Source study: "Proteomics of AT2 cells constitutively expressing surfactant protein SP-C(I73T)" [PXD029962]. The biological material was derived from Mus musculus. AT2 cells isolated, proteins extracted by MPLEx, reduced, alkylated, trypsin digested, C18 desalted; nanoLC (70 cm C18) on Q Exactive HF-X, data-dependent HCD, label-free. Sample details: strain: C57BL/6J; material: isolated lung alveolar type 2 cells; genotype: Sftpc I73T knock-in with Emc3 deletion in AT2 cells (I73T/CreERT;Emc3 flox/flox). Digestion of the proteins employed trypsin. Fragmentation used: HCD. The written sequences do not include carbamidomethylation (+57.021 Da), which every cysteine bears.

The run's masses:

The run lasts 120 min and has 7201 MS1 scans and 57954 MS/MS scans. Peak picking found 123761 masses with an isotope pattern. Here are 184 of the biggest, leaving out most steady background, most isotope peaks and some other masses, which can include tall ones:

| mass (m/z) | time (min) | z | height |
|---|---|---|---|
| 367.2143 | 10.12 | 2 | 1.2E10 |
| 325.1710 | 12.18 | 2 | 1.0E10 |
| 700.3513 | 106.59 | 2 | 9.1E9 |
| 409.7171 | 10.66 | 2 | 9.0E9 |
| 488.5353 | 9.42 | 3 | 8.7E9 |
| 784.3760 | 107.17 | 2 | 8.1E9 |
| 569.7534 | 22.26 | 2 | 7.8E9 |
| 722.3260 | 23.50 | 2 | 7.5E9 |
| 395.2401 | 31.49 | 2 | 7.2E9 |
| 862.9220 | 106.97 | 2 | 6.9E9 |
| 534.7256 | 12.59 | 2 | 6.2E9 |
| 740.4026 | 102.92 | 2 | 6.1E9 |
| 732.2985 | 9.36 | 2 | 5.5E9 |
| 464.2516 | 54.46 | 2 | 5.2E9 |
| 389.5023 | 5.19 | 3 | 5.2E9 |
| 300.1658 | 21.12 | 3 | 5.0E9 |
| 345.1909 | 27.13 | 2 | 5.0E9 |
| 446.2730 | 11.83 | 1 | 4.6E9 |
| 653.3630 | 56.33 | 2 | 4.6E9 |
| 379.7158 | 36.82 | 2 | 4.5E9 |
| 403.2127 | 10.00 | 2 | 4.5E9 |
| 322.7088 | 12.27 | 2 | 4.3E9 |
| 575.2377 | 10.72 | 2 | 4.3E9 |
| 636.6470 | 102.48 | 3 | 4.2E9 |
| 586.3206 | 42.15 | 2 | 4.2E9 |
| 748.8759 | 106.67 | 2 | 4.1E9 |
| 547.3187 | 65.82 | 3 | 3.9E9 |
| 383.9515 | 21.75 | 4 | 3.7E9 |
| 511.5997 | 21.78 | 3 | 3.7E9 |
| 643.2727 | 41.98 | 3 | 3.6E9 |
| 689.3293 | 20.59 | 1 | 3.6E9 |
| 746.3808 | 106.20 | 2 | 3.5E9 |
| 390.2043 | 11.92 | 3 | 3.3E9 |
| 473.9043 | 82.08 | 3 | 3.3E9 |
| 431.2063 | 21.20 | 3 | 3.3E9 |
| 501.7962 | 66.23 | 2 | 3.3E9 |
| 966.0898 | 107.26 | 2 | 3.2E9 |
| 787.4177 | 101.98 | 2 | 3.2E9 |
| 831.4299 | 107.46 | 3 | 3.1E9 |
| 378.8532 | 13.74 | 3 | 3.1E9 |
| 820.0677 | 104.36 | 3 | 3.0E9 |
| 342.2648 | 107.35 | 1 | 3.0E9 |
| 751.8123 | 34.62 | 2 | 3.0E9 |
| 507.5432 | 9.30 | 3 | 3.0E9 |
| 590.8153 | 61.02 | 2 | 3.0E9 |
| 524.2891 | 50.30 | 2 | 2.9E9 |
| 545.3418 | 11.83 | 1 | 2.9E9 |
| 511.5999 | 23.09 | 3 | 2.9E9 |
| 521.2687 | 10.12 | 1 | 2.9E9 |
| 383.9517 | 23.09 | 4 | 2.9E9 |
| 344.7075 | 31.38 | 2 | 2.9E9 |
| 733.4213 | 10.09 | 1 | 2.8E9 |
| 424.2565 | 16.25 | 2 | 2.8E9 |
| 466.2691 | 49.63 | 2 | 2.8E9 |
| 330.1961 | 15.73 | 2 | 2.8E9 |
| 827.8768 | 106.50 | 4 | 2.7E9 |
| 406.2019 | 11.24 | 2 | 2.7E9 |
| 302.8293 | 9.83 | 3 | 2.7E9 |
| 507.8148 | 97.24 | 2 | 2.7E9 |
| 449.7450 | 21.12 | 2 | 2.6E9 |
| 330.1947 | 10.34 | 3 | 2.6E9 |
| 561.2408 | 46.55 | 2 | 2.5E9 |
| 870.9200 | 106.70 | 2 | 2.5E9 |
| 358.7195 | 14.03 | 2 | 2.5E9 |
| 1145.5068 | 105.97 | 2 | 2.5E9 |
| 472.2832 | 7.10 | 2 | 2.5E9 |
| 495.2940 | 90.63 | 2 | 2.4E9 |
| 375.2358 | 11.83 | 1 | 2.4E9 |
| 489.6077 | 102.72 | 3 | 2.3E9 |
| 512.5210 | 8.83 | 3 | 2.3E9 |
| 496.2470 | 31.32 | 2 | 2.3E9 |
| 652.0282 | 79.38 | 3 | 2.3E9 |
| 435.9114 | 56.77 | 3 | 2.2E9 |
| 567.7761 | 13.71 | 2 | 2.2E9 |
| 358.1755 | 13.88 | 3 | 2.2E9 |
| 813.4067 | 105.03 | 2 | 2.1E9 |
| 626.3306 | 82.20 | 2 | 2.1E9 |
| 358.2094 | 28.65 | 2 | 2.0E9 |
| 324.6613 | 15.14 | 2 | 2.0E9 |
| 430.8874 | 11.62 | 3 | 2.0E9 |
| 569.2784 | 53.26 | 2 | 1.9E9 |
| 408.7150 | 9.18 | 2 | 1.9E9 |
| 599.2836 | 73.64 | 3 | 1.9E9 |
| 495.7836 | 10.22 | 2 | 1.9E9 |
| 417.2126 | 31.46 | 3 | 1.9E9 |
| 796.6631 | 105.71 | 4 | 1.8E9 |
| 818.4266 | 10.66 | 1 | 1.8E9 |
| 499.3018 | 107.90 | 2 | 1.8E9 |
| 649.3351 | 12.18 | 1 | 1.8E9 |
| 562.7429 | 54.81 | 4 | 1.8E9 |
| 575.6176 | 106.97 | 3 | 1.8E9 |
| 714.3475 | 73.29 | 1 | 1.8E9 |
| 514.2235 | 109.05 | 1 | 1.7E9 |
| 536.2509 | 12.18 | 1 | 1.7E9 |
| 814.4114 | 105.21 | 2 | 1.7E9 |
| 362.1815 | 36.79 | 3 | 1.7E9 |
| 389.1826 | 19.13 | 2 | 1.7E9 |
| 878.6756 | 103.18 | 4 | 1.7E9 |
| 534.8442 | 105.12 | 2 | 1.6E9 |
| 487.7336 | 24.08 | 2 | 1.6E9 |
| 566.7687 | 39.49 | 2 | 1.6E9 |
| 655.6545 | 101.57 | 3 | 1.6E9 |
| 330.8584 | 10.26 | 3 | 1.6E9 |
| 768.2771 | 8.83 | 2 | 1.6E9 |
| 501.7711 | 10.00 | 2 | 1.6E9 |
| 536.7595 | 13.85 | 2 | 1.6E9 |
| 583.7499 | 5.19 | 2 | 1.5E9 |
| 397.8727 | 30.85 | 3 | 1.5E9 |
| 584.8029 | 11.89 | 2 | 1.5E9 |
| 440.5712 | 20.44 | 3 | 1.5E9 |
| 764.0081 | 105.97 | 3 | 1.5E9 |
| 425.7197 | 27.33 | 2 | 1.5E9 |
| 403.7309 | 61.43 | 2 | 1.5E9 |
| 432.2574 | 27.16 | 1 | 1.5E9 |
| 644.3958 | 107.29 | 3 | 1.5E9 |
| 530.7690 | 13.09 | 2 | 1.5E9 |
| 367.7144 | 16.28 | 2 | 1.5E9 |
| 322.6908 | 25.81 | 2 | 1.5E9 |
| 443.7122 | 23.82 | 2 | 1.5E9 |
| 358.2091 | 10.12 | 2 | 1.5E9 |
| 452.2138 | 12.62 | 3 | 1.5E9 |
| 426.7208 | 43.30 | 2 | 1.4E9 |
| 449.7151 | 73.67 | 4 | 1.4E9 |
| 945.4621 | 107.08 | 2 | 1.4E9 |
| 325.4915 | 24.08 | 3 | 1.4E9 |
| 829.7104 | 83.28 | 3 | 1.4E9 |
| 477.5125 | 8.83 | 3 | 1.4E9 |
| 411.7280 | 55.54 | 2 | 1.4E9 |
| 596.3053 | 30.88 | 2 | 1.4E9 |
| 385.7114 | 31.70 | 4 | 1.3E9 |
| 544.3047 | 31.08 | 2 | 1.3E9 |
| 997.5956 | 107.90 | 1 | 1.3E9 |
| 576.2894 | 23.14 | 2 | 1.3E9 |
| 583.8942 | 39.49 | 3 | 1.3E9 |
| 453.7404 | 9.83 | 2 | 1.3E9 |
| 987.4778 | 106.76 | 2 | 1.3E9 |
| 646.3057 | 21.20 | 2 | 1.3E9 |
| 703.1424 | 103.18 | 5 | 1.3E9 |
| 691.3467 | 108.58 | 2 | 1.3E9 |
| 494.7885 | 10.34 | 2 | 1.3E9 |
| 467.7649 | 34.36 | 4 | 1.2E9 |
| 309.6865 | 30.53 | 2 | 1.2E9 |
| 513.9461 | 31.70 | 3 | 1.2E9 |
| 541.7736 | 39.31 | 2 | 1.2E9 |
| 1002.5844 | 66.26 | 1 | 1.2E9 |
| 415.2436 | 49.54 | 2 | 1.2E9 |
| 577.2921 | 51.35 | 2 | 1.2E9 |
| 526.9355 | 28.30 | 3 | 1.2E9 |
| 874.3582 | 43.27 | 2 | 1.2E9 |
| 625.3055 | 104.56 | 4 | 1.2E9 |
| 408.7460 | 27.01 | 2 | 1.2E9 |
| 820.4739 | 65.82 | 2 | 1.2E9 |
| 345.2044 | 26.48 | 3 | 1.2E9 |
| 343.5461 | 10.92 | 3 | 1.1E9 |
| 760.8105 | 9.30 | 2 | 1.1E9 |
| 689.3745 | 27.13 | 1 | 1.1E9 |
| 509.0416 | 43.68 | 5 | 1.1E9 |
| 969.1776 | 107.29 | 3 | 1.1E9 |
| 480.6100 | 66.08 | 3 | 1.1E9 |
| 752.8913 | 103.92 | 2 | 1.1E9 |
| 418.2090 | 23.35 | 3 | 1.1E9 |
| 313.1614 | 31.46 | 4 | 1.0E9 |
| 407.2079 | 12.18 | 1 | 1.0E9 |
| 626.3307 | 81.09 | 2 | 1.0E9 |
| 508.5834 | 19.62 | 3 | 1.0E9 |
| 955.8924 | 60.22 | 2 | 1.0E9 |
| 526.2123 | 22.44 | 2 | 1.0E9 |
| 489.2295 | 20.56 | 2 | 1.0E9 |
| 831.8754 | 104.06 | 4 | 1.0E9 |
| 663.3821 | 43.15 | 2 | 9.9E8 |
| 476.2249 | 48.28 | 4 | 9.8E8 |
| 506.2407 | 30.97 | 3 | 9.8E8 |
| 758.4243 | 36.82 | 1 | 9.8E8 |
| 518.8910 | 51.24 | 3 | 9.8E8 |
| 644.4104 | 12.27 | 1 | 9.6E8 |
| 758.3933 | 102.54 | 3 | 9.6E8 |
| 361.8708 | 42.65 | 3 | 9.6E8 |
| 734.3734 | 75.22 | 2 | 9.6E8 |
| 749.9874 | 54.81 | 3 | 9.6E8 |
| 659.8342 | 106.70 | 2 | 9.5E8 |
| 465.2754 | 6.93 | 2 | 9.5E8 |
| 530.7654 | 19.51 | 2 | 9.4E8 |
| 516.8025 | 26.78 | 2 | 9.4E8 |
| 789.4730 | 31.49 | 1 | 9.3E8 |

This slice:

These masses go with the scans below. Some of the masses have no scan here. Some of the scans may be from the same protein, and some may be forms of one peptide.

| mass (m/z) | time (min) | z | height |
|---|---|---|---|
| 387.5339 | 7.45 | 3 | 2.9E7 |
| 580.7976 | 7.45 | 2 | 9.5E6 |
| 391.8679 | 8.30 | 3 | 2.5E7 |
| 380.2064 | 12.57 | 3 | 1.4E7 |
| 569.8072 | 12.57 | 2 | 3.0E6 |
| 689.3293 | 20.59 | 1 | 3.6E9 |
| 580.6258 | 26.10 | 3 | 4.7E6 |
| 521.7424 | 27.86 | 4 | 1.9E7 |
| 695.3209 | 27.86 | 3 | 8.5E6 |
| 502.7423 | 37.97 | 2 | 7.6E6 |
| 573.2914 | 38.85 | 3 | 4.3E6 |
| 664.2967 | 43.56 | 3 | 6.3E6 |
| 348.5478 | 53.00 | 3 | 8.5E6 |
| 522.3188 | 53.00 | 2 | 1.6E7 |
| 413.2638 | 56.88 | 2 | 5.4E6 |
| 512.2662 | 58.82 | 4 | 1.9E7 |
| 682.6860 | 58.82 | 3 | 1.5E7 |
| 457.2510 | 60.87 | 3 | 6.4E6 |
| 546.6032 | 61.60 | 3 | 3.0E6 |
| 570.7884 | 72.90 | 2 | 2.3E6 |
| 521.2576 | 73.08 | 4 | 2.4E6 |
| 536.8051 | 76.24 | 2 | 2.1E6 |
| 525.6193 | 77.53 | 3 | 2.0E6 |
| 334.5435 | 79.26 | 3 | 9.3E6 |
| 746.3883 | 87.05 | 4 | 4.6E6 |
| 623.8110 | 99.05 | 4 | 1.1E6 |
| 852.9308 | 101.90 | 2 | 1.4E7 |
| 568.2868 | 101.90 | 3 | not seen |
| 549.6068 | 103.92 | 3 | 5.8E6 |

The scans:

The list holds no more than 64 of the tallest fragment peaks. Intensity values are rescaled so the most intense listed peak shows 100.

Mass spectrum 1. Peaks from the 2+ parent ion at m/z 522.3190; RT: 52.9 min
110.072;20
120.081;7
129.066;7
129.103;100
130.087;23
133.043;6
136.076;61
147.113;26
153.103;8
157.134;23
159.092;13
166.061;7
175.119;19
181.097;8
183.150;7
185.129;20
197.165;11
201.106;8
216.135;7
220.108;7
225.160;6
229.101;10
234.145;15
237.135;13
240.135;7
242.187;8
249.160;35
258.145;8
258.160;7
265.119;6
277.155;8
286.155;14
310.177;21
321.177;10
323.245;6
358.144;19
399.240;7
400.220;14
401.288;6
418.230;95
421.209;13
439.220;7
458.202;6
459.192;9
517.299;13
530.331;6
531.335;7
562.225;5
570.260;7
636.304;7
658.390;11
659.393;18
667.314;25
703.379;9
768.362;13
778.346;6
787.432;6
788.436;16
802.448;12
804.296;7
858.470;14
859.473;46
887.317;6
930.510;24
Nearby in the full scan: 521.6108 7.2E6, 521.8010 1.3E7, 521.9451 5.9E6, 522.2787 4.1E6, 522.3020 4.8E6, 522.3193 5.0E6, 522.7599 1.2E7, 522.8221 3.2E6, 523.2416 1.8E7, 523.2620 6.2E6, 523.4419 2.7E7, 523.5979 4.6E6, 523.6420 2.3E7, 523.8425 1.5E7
What it could be:
1. KLVWVPSSK, 0.99
Source protein: Myosin-9 (Myh9, Q8VDD5)
Ion assignments:
129.103 → y1-18
130.087 → y1-17
147.113 → y1
159.092 → Imm-W
201.106 → y4-17^2
216.135 → y2-18
225.160 → b2-17
234.145 → y2
242.187 → b2
321.177 → y3
323.245 → b3-18
399.240 → LVW internal
400.220 → y4-18
418.230 → y4
517.299 → y5
703.379 → y6
802.448 → y7
Probable co-eluting peptide: LAAEQELIR, 2+, precursor 521.80. Ions: y1 175.119, b2 185.129, y3 401.288, y4 530.331, y5 658.390, y6 787.432, y7 858.470

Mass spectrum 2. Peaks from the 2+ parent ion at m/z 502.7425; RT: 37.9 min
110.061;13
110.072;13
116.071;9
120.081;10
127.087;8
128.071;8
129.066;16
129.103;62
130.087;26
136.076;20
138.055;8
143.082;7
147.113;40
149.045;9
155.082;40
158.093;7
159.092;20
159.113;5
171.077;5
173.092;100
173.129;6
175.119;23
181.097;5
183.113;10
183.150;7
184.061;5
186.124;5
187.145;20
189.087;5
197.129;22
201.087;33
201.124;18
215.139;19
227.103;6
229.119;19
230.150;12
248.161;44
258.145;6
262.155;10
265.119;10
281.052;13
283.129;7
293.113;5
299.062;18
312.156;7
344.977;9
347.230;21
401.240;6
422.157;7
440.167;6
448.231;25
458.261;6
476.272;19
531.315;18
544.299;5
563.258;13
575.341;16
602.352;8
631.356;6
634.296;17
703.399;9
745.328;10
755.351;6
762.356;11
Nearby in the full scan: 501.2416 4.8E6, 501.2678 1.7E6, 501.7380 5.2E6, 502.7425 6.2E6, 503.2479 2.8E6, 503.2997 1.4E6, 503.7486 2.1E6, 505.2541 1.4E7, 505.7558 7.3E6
What it could be:
1. EIQADSWR, 0.90
Source protein: Nesprin-2 (Syne2, Q6ZWQ0)
Ion assignments:
158.093 → y1-17
159.092 → Imm-W
175.119 → y1
215.139 → a2
448.231 → y3
563.258 → y4
634.296 → y5
745.328 → y6-17
762.356 → y6

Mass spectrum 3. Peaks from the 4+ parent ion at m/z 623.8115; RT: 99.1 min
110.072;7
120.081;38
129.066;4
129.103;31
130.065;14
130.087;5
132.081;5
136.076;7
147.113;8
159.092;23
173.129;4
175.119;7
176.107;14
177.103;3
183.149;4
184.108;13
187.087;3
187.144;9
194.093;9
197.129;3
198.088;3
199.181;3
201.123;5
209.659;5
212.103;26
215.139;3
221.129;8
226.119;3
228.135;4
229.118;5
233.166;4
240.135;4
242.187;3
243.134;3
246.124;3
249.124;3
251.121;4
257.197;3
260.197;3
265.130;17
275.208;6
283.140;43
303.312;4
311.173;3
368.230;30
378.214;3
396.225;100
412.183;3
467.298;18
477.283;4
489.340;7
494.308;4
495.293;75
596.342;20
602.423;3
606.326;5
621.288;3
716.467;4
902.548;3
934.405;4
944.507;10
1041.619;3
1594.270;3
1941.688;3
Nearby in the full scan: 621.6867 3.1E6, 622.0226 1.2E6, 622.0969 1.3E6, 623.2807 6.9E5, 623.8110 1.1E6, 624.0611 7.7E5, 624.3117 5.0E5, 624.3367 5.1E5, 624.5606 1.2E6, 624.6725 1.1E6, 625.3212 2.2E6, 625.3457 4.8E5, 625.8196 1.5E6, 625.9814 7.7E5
What it could be:
1. FTDDDKTDHLSWEWNLTIKK, 0.90
Source protein: Rho GDP-dissociation inhibitor 1 (Arhgdia, Q99PT1)
Ion assignments:
110.072 → Imm-H
120.081 → Imm-F
129.103 → y1-18
130.087 → y1-17
147.113 → y1
159.092 → Imm-W
221.129 → a2
249.124 → b2
257.197 → y2-18
275.208 → y2
489.340 → y4
602.423 → y5
716.467 → y6
902.548 → y7

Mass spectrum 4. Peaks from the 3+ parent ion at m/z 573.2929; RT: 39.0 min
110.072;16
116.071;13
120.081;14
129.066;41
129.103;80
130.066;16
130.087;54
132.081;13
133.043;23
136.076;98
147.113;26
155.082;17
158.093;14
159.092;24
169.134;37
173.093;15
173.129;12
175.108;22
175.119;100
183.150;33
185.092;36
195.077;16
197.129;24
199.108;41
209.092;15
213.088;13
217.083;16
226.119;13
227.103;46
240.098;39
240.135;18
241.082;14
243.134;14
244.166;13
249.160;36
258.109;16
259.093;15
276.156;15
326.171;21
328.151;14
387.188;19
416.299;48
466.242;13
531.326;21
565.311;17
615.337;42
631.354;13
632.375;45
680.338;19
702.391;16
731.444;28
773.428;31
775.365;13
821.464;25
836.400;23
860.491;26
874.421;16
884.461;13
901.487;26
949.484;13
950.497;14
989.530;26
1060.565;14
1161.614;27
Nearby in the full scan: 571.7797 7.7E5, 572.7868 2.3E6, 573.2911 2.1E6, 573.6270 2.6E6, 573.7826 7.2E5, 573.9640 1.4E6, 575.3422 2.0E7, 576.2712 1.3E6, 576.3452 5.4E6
What it could be:
1. TTQPETAEEVTDLKR, 0.99
Source protein: Shootin-1 (Shtn1, Q8K2Q9)
Ion assignments:
158.093 → y1-17
175.108 → a2
175.119 → y1
185.092 → b2-18
328.151 → PET internal
416.299 → y3
531.326 → y4
632.375 → y5
731.444 → y6
860.491 → y7
989.530 → y8
1060.565 → y9
1161.614 → y10

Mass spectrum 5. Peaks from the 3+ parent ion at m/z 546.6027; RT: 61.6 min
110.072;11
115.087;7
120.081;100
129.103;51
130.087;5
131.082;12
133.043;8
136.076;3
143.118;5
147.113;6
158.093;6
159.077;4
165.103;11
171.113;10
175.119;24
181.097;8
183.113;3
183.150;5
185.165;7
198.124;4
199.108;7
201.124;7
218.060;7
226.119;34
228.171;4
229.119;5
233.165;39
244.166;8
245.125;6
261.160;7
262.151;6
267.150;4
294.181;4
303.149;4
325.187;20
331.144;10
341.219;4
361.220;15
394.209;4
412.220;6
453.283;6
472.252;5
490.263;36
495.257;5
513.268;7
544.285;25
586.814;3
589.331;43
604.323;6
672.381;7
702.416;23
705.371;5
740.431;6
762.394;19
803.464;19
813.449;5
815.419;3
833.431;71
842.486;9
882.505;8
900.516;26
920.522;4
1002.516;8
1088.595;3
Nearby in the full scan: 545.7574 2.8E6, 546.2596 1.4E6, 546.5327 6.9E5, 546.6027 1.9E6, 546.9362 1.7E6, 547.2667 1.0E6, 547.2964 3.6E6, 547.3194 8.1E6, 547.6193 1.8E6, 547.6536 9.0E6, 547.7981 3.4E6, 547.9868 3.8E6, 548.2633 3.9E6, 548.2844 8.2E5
What it could be:
1. SAFCGICGLKPTGNR, 0.90
Source protein: Fatty-acid amide hydrolase 1 (Faah, O08914)
Ion assignments:
120.081 → Imm-F
131.082 → a2
133.043 → Imm-C(cam)
158.093 → y1-17
159.077 → b2
175.119 → y1
331.144 → CGI internal
544.285 → y5
586.814 → y11^2
672.381 → y6
842.486 → y8
1002.516 → y9

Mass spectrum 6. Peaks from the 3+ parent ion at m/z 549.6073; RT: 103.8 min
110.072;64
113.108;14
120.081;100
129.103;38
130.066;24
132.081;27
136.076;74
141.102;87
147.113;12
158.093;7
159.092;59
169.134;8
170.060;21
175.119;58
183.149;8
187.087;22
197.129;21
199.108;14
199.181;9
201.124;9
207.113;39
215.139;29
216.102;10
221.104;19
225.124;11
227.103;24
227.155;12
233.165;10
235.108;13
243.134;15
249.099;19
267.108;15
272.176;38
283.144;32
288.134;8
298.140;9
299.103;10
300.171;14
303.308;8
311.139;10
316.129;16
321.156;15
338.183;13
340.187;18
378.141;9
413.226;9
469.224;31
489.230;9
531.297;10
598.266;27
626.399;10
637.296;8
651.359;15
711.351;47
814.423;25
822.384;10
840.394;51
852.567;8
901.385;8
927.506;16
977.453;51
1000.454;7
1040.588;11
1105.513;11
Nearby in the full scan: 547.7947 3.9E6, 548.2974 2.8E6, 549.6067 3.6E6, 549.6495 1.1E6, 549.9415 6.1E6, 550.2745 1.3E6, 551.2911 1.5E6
What it could be:
1. LWELQHEIEMYR, 0.95
Source protein: Fatty-acid amide hydrolase 1 (Faah, O08914)
Ion assignments:
110.072 → Imm-H
136.076 → Imm-Y
158.093 → y1-17
159.092 → Imm-W
175.119 → y1
272.176 → a2
300.171 → b2
321.156 → y2-17
338.183 → y2
469.224 → y3
489.230 → y7^2
598.266 → y4
711.351 → y5
822.384 → y6-18
840.394 → y6
977.453 → y7
1105.513 → y8

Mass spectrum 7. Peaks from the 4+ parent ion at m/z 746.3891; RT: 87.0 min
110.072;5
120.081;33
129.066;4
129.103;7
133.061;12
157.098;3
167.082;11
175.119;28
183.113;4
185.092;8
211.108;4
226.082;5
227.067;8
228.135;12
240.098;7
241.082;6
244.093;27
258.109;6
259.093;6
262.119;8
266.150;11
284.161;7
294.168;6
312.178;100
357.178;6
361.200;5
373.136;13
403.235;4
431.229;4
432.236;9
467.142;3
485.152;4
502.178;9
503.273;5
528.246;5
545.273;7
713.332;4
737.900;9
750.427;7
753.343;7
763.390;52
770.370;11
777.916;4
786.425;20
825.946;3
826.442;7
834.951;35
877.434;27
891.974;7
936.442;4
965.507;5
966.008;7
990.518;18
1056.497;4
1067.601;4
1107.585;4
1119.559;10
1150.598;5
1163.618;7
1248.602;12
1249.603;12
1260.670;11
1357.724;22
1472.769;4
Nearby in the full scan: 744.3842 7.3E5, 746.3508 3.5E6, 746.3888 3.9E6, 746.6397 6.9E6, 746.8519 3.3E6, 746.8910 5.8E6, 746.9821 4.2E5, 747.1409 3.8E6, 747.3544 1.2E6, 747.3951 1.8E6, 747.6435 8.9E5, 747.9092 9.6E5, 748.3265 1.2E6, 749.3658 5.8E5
What it could be:
1. LNEQEGVPSVFNPPPARPLQVNTADHR, 0.90
Source protein: FAS-associated factor 2 (Faf2, Q3TDN2)
Ion assignments:
110.072 → Imm-H
120.081 → Imm-F
129.103 → GV-28 internal
157.098 → GV internal
167.082 → PS-18 internal
175.119 → y1
185.092 → PS internal
211.108 → b2-17
228.135 → b2
240.098 → EQ-18 internal
258.109 → EQ internal
262.119 → FN internal
266.150 → PPA internal
284.161 → VPS internal
294.168 → y2-18
312.178 → y2
357.178 → b3
431.229 → PSVF internal
545.273 → PSVFN internal
713.332 → y6
737.900 → y13^2
753.343 → b7-17
770.370 → b7
777.916 → y14-17^2
786.425 → y14^2
825.946 → y15-18^2
826.442 → y15-17^2
834.951 → y15^2
891.974 → y16^2
936.442 → b9-18
1150.598 → y10
Probable co-eluting peptide: DQEELNPYAAWR, 2+, precursor 746.35. Ions: b2 244.093, y2 361.200, b3 373.136, y3 432.236, b4 502.178, y4 503.273, y6 763.390, y7 877.434, y8 990.518, y9 1119.559, y10 1248.602

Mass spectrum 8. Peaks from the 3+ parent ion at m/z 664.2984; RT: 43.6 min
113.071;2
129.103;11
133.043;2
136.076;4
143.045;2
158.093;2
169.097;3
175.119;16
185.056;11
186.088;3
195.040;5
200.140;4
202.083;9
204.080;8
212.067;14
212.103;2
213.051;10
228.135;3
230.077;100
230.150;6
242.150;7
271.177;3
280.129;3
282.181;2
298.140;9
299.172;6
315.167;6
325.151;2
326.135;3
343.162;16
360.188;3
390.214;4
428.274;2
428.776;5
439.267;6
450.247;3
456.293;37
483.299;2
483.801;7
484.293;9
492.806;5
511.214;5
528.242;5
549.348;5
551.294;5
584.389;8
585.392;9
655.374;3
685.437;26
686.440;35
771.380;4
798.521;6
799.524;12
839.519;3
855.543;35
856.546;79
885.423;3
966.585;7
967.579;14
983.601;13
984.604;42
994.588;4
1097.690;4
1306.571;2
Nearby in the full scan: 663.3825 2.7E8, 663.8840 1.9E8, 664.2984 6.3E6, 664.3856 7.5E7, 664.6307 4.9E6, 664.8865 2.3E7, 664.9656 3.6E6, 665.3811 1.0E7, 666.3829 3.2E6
What it could be:
1. CAPNNKEEYNGYTGAFR, 0.90
Source protein: Serotransferrin (Tf, Q921I1)
Ion assignments:
133.043 → a1
136.076 → Imm-Y
158.093 → y1-17
175.119 → y1
204.080 → a2
343.162 → b6^2
450.247 → y4
551.294 → y5
771.380 → y7
885.423 → y8
1306.571 → y11

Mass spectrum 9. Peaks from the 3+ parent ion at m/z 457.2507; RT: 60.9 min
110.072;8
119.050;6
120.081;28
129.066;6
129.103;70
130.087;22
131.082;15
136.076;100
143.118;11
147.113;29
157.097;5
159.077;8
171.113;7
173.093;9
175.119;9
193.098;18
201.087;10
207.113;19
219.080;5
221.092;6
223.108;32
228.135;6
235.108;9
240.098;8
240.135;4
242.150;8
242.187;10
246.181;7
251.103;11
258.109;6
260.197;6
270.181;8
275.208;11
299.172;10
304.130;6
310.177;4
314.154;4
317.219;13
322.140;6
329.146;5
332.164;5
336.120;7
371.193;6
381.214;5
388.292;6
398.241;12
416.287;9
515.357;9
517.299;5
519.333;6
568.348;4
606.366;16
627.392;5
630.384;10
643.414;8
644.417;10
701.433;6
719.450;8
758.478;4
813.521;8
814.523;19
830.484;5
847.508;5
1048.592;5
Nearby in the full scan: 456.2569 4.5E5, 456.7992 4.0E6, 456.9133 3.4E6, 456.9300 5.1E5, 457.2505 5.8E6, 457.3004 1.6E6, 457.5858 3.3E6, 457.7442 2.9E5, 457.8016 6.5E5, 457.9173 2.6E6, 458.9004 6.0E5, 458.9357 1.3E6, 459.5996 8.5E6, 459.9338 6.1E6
What it could be:
1. IGYDYKLEQIK, 0.98
Source protein: Long-chain-fatty-acid--CoA ligase 4 (Acsl4, Q9QUJ7)
Ion assignments:
129.103 → y1-18
130.087 → y1-17
136.076 → Imm-Y
143.118 → a2
147.113 → y1
171.113 → b2
242.187 → y2-18
260.197 → y2
336.120 → GYD internal
371.193 → LEQ internal
517.299 → y4
630.384 → y5
758.478 → y6
Probable co-eluting peptide: VGLQVVAVK, 2+, precursor 456.80. Ions: b2 157.097, y2 246.181, b3 270.181, y3 317.219, b4 398.241, y4 416.287, y5 515.357, y6 643.414, y8 813.521

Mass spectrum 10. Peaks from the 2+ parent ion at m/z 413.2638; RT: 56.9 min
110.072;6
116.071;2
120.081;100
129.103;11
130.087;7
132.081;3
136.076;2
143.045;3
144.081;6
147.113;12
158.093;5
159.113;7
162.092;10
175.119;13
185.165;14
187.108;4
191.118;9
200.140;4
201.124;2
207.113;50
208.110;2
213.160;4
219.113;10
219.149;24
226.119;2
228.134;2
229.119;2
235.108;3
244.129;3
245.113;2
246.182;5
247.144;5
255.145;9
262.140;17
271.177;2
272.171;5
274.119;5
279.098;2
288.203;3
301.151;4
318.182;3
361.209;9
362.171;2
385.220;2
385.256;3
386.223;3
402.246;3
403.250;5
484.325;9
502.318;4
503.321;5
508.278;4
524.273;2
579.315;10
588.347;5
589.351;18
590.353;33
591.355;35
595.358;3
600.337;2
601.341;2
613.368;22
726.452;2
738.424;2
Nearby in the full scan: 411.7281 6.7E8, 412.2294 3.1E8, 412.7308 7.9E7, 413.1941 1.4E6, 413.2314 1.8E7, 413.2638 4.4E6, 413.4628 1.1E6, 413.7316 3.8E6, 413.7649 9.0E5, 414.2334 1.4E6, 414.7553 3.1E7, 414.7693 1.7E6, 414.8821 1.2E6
What it could be:
1. VIEVLPR, 0.99
Source protein: Selenide, water dikinase 2 (Sephs2, P97364)
Ion assignments:
158.093 → y1-17
175.119 → y1
185.165 → a2
213.160 → b2
255.145 → y2-17
272.171 → y2
385.256 → y3
484.325 → y4
595.358 → y5-18
613.368 → y5
726.452 → y6

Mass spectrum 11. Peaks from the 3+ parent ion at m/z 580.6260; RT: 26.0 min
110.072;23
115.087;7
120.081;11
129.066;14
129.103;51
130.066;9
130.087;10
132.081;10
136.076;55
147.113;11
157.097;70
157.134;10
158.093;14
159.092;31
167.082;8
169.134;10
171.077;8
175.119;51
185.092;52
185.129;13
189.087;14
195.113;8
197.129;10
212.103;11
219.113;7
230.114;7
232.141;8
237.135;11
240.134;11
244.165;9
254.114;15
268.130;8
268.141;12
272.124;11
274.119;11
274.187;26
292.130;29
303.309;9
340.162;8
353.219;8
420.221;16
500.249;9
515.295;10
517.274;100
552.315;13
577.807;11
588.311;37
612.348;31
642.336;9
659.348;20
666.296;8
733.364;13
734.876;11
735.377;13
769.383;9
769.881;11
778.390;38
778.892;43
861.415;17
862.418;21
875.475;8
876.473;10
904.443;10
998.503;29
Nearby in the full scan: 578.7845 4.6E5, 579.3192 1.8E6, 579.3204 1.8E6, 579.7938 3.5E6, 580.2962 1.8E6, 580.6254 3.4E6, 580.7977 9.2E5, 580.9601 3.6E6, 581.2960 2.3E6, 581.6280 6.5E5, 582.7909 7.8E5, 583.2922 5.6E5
What it could be:
1. SPSWQRPNQAAPSTGR, 0.99
Source protein: PDZ and LIM domain protein 5 (Pdlim5, Q8CI51)
Ion assignments:
157.097 → a2
158.093 → y1-17
159.092 → Imm-W
167.082 → b2-18
171.077 → ST-18 internal
175.119 → y1
185.092 → b2
189.087 → ST internal
212.103 → PN internal
232.141 → y2
240.134 → AAP internal
254.114 → b3-18
272.124 → b3
274.119 → SW internal
340.162 → PNQ internal
420.221 → y4
500.249 → y5-17
517.274 → y5
577.807 → y11^2
588.311 → y6
659.348 → y7
734.876 → y13^2
735.377 → y13^2 iso1
769.881 → y14-17^2
778.390 → y14^2
778.892 → y14^2 iso1
998.503 → y10

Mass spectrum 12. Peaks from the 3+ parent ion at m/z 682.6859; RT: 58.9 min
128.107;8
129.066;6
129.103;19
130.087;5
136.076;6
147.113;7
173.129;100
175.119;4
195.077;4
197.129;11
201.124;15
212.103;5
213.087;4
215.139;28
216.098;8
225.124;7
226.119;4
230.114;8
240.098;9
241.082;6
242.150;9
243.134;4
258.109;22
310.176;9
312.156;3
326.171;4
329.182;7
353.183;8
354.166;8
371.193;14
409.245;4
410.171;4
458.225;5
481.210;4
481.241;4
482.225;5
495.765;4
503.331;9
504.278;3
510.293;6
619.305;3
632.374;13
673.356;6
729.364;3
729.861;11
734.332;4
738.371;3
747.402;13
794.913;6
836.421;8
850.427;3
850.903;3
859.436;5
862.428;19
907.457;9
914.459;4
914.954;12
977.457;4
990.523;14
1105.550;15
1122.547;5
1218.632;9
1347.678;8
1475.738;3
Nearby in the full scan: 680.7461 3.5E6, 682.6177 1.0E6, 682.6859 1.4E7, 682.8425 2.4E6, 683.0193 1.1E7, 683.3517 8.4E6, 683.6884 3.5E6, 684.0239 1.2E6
What it could be:
1. SIQEIQELDKDDESLRK, 0.99
Source protein: Rho GDP-dissociation inhibitor 1 (Arhgdia, Q99PT1)
Ion assignments:
129.103 → y1-18
130.087 → y1-17
147.113 → y1
173.129 → a2
201.124 → b2
230.114 → QE-28 internal
240.098 → QE-18 internal
242.150 → IQ internal
258.109 → QE internal
312.156 → b3-17
329.182 → b3
353.183 → IQE-18 internal
371.193 → IQE internal
458.225 → b4
495.765 → y8^2
503.331 → y4
632.374 → y5
729.364 → y12-18^2
729.861 → y12-17^2
738.371 → y12^2
747.402 → y6
794.913 → y13^2
850.427 → y14-18^2
859.436 → y14^2
862.428 → y7
914.459 → y15-18^2
914.954 → y15-17^2
990.523 → y8
1105.550 → y9
1218.632 → y10
1347.678 → y11
1475.738 → y12
Probable co-eluting peptide: EISQAYYTVYK, 2+, precursor 682.84. Ions: b2 243.134, y2 310.176, y3 409.245, y4 510.293, y5 673.356, y6 836.421, y7 907.457, y9 1122.547

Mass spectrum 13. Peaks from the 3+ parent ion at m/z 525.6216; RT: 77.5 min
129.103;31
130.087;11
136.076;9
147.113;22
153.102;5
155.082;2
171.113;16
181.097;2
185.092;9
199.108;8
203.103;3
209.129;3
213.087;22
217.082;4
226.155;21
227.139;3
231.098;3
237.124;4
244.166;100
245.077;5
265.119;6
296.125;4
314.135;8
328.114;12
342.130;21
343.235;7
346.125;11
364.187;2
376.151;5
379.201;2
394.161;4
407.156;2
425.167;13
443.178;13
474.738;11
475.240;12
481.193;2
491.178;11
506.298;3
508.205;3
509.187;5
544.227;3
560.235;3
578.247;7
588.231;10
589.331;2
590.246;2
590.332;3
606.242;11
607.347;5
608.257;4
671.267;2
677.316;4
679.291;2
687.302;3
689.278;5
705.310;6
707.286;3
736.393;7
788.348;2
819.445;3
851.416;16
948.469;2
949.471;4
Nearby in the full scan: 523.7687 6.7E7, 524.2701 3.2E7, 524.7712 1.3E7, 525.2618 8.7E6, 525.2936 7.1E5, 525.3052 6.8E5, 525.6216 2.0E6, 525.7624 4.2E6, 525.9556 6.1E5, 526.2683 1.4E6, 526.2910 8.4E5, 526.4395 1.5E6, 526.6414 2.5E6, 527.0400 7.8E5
What it could be:
1. KLLADANLEEVTMK, 0.55
2. TPHSRMPAKEPVPK, 0.15
Source protein: Protein DEK (Dek, Q7TNV0), if the peptide is right
Ion assignments under the best match:
129.103 → y1-18
130.087 → y1-17
147.113 → y1
181.097 → y3-18^2
379.201 → y3

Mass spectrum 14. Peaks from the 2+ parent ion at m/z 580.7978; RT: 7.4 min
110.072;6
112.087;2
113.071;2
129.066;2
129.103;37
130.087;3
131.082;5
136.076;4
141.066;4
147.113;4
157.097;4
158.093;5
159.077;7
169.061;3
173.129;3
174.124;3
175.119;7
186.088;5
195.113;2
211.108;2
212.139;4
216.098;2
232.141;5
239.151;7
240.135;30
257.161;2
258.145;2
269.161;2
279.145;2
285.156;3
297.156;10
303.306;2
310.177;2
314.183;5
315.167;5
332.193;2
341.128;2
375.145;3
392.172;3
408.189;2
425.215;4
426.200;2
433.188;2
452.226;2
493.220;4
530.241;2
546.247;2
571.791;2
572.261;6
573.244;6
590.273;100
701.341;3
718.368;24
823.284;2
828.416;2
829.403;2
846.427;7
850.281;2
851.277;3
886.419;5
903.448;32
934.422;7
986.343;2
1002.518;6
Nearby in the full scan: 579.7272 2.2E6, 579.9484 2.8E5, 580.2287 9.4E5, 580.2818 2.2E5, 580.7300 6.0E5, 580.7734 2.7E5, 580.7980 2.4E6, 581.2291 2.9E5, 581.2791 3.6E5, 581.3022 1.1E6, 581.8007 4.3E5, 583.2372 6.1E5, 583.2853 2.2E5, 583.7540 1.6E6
What it could be:
1. GTVGQKPTCGR, 0.99
Source protein: Protein phosphatase 1 regulatory subunit 1B (Ppp1r1b, Q60829)
Ion assignments:
112.087 → Imm-R-17
129.103 → VG-28 internal
131.082 → a2
141.066 → b2-18
157.097 → VG internal
158.093 → y1-17
159.077 → b2
175.119 → y1
186.088 → GQ internal
232.141 → y2
240.135 → b3-18
257.161 → QK internal
258.145 → b3
285.156 → VGQ internal
297.156 → b4-18
314.183 → GQK internal
315.167 → b4
375.145 → y3-17
392.172 → y3
425.215 → b5-18
426.200 → b5-17
452.226 → y8^2
493.220 → y4
571.791 → precursor-18^2
572.261 → y5-18
573.244 → y5-17
590.273 → y5
701.341 → y6-17
718.368 → y6
828.416 → y7-18
829.403 → y7-17
846.427 → y7
886.419 → y8-17
903.448 → y8
1002.518 → y9

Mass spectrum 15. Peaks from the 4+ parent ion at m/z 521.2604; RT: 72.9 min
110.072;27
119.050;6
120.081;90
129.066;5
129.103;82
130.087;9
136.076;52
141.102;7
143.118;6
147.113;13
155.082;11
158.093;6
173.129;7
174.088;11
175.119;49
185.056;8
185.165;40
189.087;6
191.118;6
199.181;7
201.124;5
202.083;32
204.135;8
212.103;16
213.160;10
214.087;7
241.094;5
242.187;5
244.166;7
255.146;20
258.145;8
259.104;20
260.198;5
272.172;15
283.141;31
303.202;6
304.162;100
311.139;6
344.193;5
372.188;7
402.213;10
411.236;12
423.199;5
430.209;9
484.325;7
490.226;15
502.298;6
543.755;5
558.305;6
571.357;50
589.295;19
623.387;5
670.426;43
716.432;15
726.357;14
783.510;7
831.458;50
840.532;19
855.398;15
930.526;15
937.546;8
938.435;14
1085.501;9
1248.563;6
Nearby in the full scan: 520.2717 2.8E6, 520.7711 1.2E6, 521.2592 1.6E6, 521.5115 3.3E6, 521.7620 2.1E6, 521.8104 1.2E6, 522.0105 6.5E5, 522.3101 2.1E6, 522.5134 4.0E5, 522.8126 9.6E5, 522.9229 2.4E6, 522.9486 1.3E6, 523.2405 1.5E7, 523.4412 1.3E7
What it could be:
1. VLKPGGAFYFM[+15.9949]EHVADER, 0.90
Source protein: UbiE1 (Tmt1a, Q1XG79)
Ion assignments:
110.072 → Imm-H
120.081 → Imm-F
136.076 → Imm-Y
158.093 → y1-17
175.119 → y1
185.165 → a2
212.103 → PGG internal
213.160 → b2
283.141 → PGGA internal
304.162 → y2
423.199 → HVAD internal
430.209 → PGGAF internal
490.226 → y4
589.295 → y5
623.387 → b7
726.357 → y6
855.398 → y7
938.435 → y8-64
1085.501 → y9-64
1248.563 → y10-64

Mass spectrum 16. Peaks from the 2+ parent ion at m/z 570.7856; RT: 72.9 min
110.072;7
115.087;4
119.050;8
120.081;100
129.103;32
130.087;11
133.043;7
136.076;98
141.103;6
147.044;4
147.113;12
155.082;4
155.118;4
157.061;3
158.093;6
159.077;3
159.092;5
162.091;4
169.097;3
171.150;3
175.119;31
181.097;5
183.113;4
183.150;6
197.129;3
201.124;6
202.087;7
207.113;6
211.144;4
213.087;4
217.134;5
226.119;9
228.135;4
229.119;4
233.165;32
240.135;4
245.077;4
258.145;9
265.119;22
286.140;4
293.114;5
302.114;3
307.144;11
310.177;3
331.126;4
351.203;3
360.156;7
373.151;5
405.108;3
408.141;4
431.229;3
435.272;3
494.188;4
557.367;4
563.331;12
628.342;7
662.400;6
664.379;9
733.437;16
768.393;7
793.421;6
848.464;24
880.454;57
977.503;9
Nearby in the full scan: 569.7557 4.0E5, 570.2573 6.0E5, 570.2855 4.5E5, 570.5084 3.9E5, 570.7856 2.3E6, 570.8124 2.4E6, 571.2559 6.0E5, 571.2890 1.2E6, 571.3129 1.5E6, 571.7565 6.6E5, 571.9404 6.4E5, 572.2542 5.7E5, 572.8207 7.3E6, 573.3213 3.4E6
What it could be:
1. YEDAVQFIR, 0.90
Source protein: Protein tyrosine phosphatase type IVA 1 (Ptp4a1, Q63739) (or a close relative)
Ion assignments:
120.081 → Imm-F
136.076 → Imm-Y
158.093 → y1-17
175.119 → y1
228.135 → VQ internal
245.077 → ED internal
265.119 → a2
286.140 → DAV internal
293.114 → b2
408.141 → b3
435.272 → y3
563.331 → y4
662.400 → y5
733.437 → y6
848.464 → y7
977.503 → y8

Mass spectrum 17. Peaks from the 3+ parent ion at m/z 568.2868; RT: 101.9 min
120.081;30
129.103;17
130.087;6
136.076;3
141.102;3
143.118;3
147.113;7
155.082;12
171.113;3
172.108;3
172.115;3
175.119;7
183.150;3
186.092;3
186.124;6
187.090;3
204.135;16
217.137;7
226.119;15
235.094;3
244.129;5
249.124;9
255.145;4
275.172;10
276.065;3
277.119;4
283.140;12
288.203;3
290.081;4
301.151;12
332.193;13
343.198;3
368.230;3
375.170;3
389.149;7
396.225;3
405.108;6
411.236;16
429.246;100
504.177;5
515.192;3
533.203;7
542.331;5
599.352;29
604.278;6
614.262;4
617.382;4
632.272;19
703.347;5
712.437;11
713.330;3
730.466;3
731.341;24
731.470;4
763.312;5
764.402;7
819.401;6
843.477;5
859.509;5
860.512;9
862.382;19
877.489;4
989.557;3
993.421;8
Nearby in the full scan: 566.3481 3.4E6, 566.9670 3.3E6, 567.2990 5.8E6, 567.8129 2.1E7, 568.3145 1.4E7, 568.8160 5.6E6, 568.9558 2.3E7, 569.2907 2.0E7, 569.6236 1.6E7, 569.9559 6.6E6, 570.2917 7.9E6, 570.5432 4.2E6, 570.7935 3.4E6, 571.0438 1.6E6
What it could be: no peptide assigned

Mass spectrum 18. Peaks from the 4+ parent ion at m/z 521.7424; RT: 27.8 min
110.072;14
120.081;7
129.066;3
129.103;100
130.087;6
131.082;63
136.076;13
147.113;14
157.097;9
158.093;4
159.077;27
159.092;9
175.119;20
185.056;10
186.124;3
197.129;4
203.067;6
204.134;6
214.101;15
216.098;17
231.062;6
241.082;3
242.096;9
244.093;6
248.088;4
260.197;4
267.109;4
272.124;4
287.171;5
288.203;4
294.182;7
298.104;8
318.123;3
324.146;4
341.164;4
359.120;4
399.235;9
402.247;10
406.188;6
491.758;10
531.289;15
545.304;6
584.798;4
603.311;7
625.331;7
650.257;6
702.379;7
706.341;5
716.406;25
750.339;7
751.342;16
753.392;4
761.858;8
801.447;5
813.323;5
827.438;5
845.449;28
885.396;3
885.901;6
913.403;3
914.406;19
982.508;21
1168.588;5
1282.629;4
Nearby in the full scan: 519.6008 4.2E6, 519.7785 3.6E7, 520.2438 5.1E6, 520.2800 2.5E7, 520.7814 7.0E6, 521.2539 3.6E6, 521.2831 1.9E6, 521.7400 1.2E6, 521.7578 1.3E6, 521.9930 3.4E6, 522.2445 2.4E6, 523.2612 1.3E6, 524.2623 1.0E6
What it could be:
1. SAGVDDQENWHEGKENIR, 0.99
Source protein: Cytosol aminopeptidase (Lap3, Q9CPY7)
Ion assignments:
110.072 → Imm-H
129.066 → AG internal
129.103 → GV-28 internal
131.082 → a2
157.097 → GV internal
158.093 → y1-17
159.077 → b2
159.092 → Imm-W
175.119 → y1
186.124 → GK internal
203.067 → DD-28 internal
216.098 → b3
231.062 → DD internal
244.093 → DQ internal
267.109 → HE internal
272.124 → GVD internal
288.203 → y2
324.146 → WH internal
359.120 → DDQ internal
402.247 → y3
491.758 → y8^2
531.289 → y4
584.798 → y9^2
706.341 → y11^2
716.406 → y6
761.858 → y12-17^2
827.438 → y7-18
845.449 → y7
885.396 → y14^2
885.901 → y14^2 iso1
982.508 → y8
1168.588 → y9
1282.629 → y10
Probable co-eluting peptide: RLEPEQYEDACR, 3+, precursor 522.57. Ions: b3 399.235, y3 406.188, b5 625.331, y5 650.257, b6 753.392, y6 813.323

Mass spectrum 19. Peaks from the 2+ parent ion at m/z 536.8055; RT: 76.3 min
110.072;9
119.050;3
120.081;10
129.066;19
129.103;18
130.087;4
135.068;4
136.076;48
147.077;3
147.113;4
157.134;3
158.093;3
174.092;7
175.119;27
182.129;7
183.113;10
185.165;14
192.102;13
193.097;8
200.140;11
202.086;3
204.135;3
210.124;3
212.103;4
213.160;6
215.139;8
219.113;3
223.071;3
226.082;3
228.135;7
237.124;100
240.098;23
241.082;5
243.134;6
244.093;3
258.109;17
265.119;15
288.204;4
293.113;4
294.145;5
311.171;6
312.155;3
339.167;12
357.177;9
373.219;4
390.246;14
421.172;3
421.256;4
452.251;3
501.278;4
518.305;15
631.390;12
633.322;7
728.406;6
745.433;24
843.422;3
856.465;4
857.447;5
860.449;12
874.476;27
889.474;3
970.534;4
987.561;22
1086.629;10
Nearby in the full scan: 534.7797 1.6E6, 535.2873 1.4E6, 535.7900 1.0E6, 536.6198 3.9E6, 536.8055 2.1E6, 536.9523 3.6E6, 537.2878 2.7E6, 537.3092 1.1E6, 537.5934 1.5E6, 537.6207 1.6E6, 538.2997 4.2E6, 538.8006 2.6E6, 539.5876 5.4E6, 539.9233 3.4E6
What it could be:
1. VLNLSEELR, 0.90
Source protein: Disheveled-associated activator of morphogenesis 1 (Daam1, Q8BPM0)
Ion assignments:
158.093 → y1-17
175.119 → y1
185.165 → a2
213.160 → b2
288.204 → y2
633.322 → y5
843.422 → y7-17
860.449 → y7

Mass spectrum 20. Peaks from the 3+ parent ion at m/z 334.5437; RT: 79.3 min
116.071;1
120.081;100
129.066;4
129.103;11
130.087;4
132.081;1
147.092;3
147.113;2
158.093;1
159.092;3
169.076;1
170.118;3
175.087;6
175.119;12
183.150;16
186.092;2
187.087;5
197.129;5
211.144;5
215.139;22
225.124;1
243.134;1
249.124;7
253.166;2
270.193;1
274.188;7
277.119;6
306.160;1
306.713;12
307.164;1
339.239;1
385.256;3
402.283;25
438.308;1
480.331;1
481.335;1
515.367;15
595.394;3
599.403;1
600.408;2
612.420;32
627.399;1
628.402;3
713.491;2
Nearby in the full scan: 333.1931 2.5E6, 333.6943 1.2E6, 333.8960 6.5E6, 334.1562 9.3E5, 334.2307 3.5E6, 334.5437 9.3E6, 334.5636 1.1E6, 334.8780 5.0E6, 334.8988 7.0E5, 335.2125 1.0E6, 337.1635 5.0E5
What it could be:
1. FEIPIKVR, 0.99
Source protein: Long-chain-fatty-acid--CoA ligase 4 (Acsl4, Q9QUJ7)
Ion assignments:
120.081 → Imm-F
158.093 → y1-17
175.119 → y1
183.150 → IP-28 internal
211.144 → IP internal
215.139 → EI-28 internal
225.124 → EI-18 internal
243.134 → EI internal
249.124 → a2
274.188 → y2
277.119 → b2
306.713 → y5^2
339.239 → PIK internal
385.256 → y3-17
402.283 → y3
438.308 → PIKV internal
515.367 → y4
595.394 → y5-17
612.420 → y5

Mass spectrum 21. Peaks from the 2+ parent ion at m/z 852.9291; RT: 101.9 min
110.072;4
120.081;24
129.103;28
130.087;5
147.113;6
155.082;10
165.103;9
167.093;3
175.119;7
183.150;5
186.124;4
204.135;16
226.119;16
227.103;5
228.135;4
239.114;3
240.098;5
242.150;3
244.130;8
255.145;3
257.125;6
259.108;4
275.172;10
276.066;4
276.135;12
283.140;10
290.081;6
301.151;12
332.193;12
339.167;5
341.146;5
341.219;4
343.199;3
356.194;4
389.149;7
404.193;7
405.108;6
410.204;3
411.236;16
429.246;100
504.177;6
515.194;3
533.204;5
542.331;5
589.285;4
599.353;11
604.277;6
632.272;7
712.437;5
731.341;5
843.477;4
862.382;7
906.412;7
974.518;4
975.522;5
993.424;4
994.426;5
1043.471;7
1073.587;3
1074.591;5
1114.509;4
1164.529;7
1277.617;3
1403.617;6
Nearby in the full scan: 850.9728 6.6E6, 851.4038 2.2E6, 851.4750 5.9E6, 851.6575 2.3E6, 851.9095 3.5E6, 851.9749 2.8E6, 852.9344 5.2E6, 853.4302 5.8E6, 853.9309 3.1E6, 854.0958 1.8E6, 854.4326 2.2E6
What it could be:
1. KDCEVVMMIGLPGAGK, 0.99
Source protein: Heterogeneous nuclear ribonucleoprotein U (Hnrnpu, Q8VEK3)
Ion assignments:
129.103 → y1-18
130.087 → y1-17
147.113 → y1
155.082 → PG internal
186.124 → y2-18
204.135 → y2
226.119 → b2-18
227.103 → b2-17
244.130 → b2
275.172 → y3
276.066 → DC internal
283.140 → PGAG internal
290.081 → CE internal
332.193 → y4
389.149 → CEV internal
405.108 → DCE internal
429.246 → y5
504.177 → DCEV internal
515.194 → b4-18
533.204 → b4
542.331 → y6
599.353 → y7
604.277 → a5
632.272 → b5
712.437 → y8
731.341 → b6
843.477 → y9
862.382 → b7
974.518 → y10
975.522 → y10 iso1
993.424 → b8
994.426 → b8 iso1
1073.587 → y11

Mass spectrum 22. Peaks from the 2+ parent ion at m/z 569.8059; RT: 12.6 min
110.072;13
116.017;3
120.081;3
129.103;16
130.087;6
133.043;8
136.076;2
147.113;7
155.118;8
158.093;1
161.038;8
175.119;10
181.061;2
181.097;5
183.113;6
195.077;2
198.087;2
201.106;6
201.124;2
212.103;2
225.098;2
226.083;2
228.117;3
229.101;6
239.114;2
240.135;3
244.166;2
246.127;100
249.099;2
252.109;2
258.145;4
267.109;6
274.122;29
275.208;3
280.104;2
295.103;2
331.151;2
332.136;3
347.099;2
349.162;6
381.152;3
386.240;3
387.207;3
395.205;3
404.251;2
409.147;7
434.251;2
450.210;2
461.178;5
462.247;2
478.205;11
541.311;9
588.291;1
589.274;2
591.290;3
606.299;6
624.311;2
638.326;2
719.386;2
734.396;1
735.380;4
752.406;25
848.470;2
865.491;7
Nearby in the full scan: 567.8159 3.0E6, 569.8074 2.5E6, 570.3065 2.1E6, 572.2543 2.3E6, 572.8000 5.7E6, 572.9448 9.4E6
What it could be:
1. CIIPNHEKK, 0.99
Source protein: Myosin-9 (Myh9, Q8VDD5)
Ion assignments:
110.072 → Imm-H
129.103 → y1-18
130.087 → y1-17
133.043 → a1
147.113 → y1
212.103 → PN internal
239.114 → HE-28 internal
240.135 → EK-18 internal
246.127 → a2
249.099 → HE-18 internal
252.109 → NH internal
258.145 → EK internal
267.109 → HE internal
274.122 → b2
275.208 → y2
349.162 → PNH internal
381.152 → NHE internal
386.240 → y3-18
387.207 → b3
395.205 → HEK internal
404.251 → y3
462.247 → IPNH internal
478.205 → PNHE internal
541.311 → y4
606.299 → PNHEK internal
638.326 → y5-17
734.396 → y6-18
735.380 → y6-17
752.406 → y6
848.470 → y7-17
865.491 → y7

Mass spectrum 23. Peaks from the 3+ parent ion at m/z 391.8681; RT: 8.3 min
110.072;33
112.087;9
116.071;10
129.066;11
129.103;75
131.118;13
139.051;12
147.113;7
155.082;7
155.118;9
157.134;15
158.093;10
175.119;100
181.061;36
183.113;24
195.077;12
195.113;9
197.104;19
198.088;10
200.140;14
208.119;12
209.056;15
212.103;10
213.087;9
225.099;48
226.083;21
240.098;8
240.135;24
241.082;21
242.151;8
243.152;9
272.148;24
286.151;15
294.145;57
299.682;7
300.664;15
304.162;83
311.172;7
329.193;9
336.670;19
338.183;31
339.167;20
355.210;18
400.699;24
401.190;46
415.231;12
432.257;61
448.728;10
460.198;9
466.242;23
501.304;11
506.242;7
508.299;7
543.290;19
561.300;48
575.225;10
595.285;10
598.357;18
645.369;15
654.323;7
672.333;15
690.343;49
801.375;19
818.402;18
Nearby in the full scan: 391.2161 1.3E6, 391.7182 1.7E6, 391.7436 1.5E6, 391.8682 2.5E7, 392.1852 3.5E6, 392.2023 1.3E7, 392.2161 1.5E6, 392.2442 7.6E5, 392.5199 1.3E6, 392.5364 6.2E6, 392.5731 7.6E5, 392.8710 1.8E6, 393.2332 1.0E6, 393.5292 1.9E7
What it could be:
1. QNLQEEKER, 0.99
Source protein: FAS-associated factor 2 (Faf2, Q3TDN2)
Ion assignments:
112.087 → Imm-R-17
158.093 → y1-17
175.119 → y1
208.119 → y3-17^2
225.099 → b2-18
226.083 → b2-17
242.151 → LQ internal
272.148 → y4-18^2
286.151 → y2-18
304.162 → y2
336.670 → y5-18^2
338.183 → b3-18
339.167 → b3-17
400.699 → y6-18^2
401.190 → y6-17^2
415.231 → y3-17
432.257 → y3
466.242 → y7^2
543.290 → y4-18
561.300 → y4
595.285 → b5-18
672.333 → y5-18
690.343 → y5
801.375 → y6-17
818.402 → y6

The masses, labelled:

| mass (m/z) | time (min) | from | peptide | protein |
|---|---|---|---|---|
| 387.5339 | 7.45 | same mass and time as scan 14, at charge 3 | GTVGQKPTCGR | Ppp1r1b |
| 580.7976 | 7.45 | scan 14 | GTVGQKPTCGR | Ppp1r1b |
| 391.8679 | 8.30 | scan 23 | QNLQEEKER | Faf2 |
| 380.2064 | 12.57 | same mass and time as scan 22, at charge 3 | CIIPNHEKK | Myh9 |
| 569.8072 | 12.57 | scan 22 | CIIPNHEKK | Myh9 |
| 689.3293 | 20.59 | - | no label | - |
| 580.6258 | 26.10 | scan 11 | SPSWQRPNQAAPSTGR | Pdlim5 |
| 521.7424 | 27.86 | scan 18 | SAGVDDQENWHEGKENIR | Lap3 |
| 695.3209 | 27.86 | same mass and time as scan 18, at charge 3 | SAGVDDQENWHEGKENIR | Lap3 |
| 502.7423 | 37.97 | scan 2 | EIQADSWR | Syne2 |
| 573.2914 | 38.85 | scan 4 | TTQPETAEEVTDLKR | Shtn1 |
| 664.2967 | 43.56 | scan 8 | CAPNNKEEYNGYTGAFR | Tf |
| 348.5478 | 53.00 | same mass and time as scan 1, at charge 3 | KLVWVPSSK | Myh9 |
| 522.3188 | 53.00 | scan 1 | KLVWVPSSK | Myh9 |
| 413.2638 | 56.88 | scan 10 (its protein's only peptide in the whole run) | VIEVLPR | Sephs2 (rests on one peptide) |
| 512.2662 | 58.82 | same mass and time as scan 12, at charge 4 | SIQEIQELDKDDESLRK | Arhgdia |
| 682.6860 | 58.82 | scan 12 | SIQEIQELDKDDESLRK | Arhgdia |
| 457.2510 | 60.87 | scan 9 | IGYDYKLEQIK | Acsl4 |
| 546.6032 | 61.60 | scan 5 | SAFCGICGLKPTGNR | Faah |
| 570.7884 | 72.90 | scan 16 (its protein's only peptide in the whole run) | YEDAVQFIR | Ptp4a1 (or a close relative) (rests on one peptide) |
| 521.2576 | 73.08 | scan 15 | VLKPGGAFYFM[+15.9949]EHVADER | Tmt1a |
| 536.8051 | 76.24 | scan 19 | VLNLSEELR | Daam1 |
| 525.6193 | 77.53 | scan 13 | KLLADANLEEVTMK (uncertain) | Dek, if the peptide is right |
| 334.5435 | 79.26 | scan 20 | FEIPIKVR | Acsl4 |
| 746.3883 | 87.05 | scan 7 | LNEQEGVPSVFNPPPARPLQVNTADHR | Faf2 |
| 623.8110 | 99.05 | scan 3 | FTDDDKTDHLSWEWNLTIKK | Arhgdia |
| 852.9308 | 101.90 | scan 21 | KDCEVVMMIGLPGAGK | Hnrnpu |
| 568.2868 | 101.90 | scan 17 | no label | - |
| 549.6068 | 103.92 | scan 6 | LWELQHEIEMYR | Faah |

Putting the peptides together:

- Scans 1 and 22: 2 peptides of Myosin-9 (Myh9, Q8VDD5). These scans cover residues 30-38 and 671-679 of its 1960 residues.
- Scans 3 and 12: 2 peptides of Rho GDP-dissociation inhibitor 1 (Arhgdia, Q99PT1). These scans cover residues 34-50 and 181-200 of its 204 residues.
- Scans 5 and 6: 2 peptides of Fatty-acid amide hydrolase 1 (Faah, O08914). These scans cover residues 246-260 and 444-455 of its 579 residues.
- Scans 7 and 23: 2 peptides of FAS-associated factor 2 (Faf2, Q3TDN2). These scans cover residues 51-77 and 337-345 of its 445 residues.
- Scans 9 and 20: 2 peptides of Long-chain-fatty-acid--CoA ligase 4 (Acsl4, Q9QUJ7). These scans cover residues 402-412 and 665-672 of its 711 residues.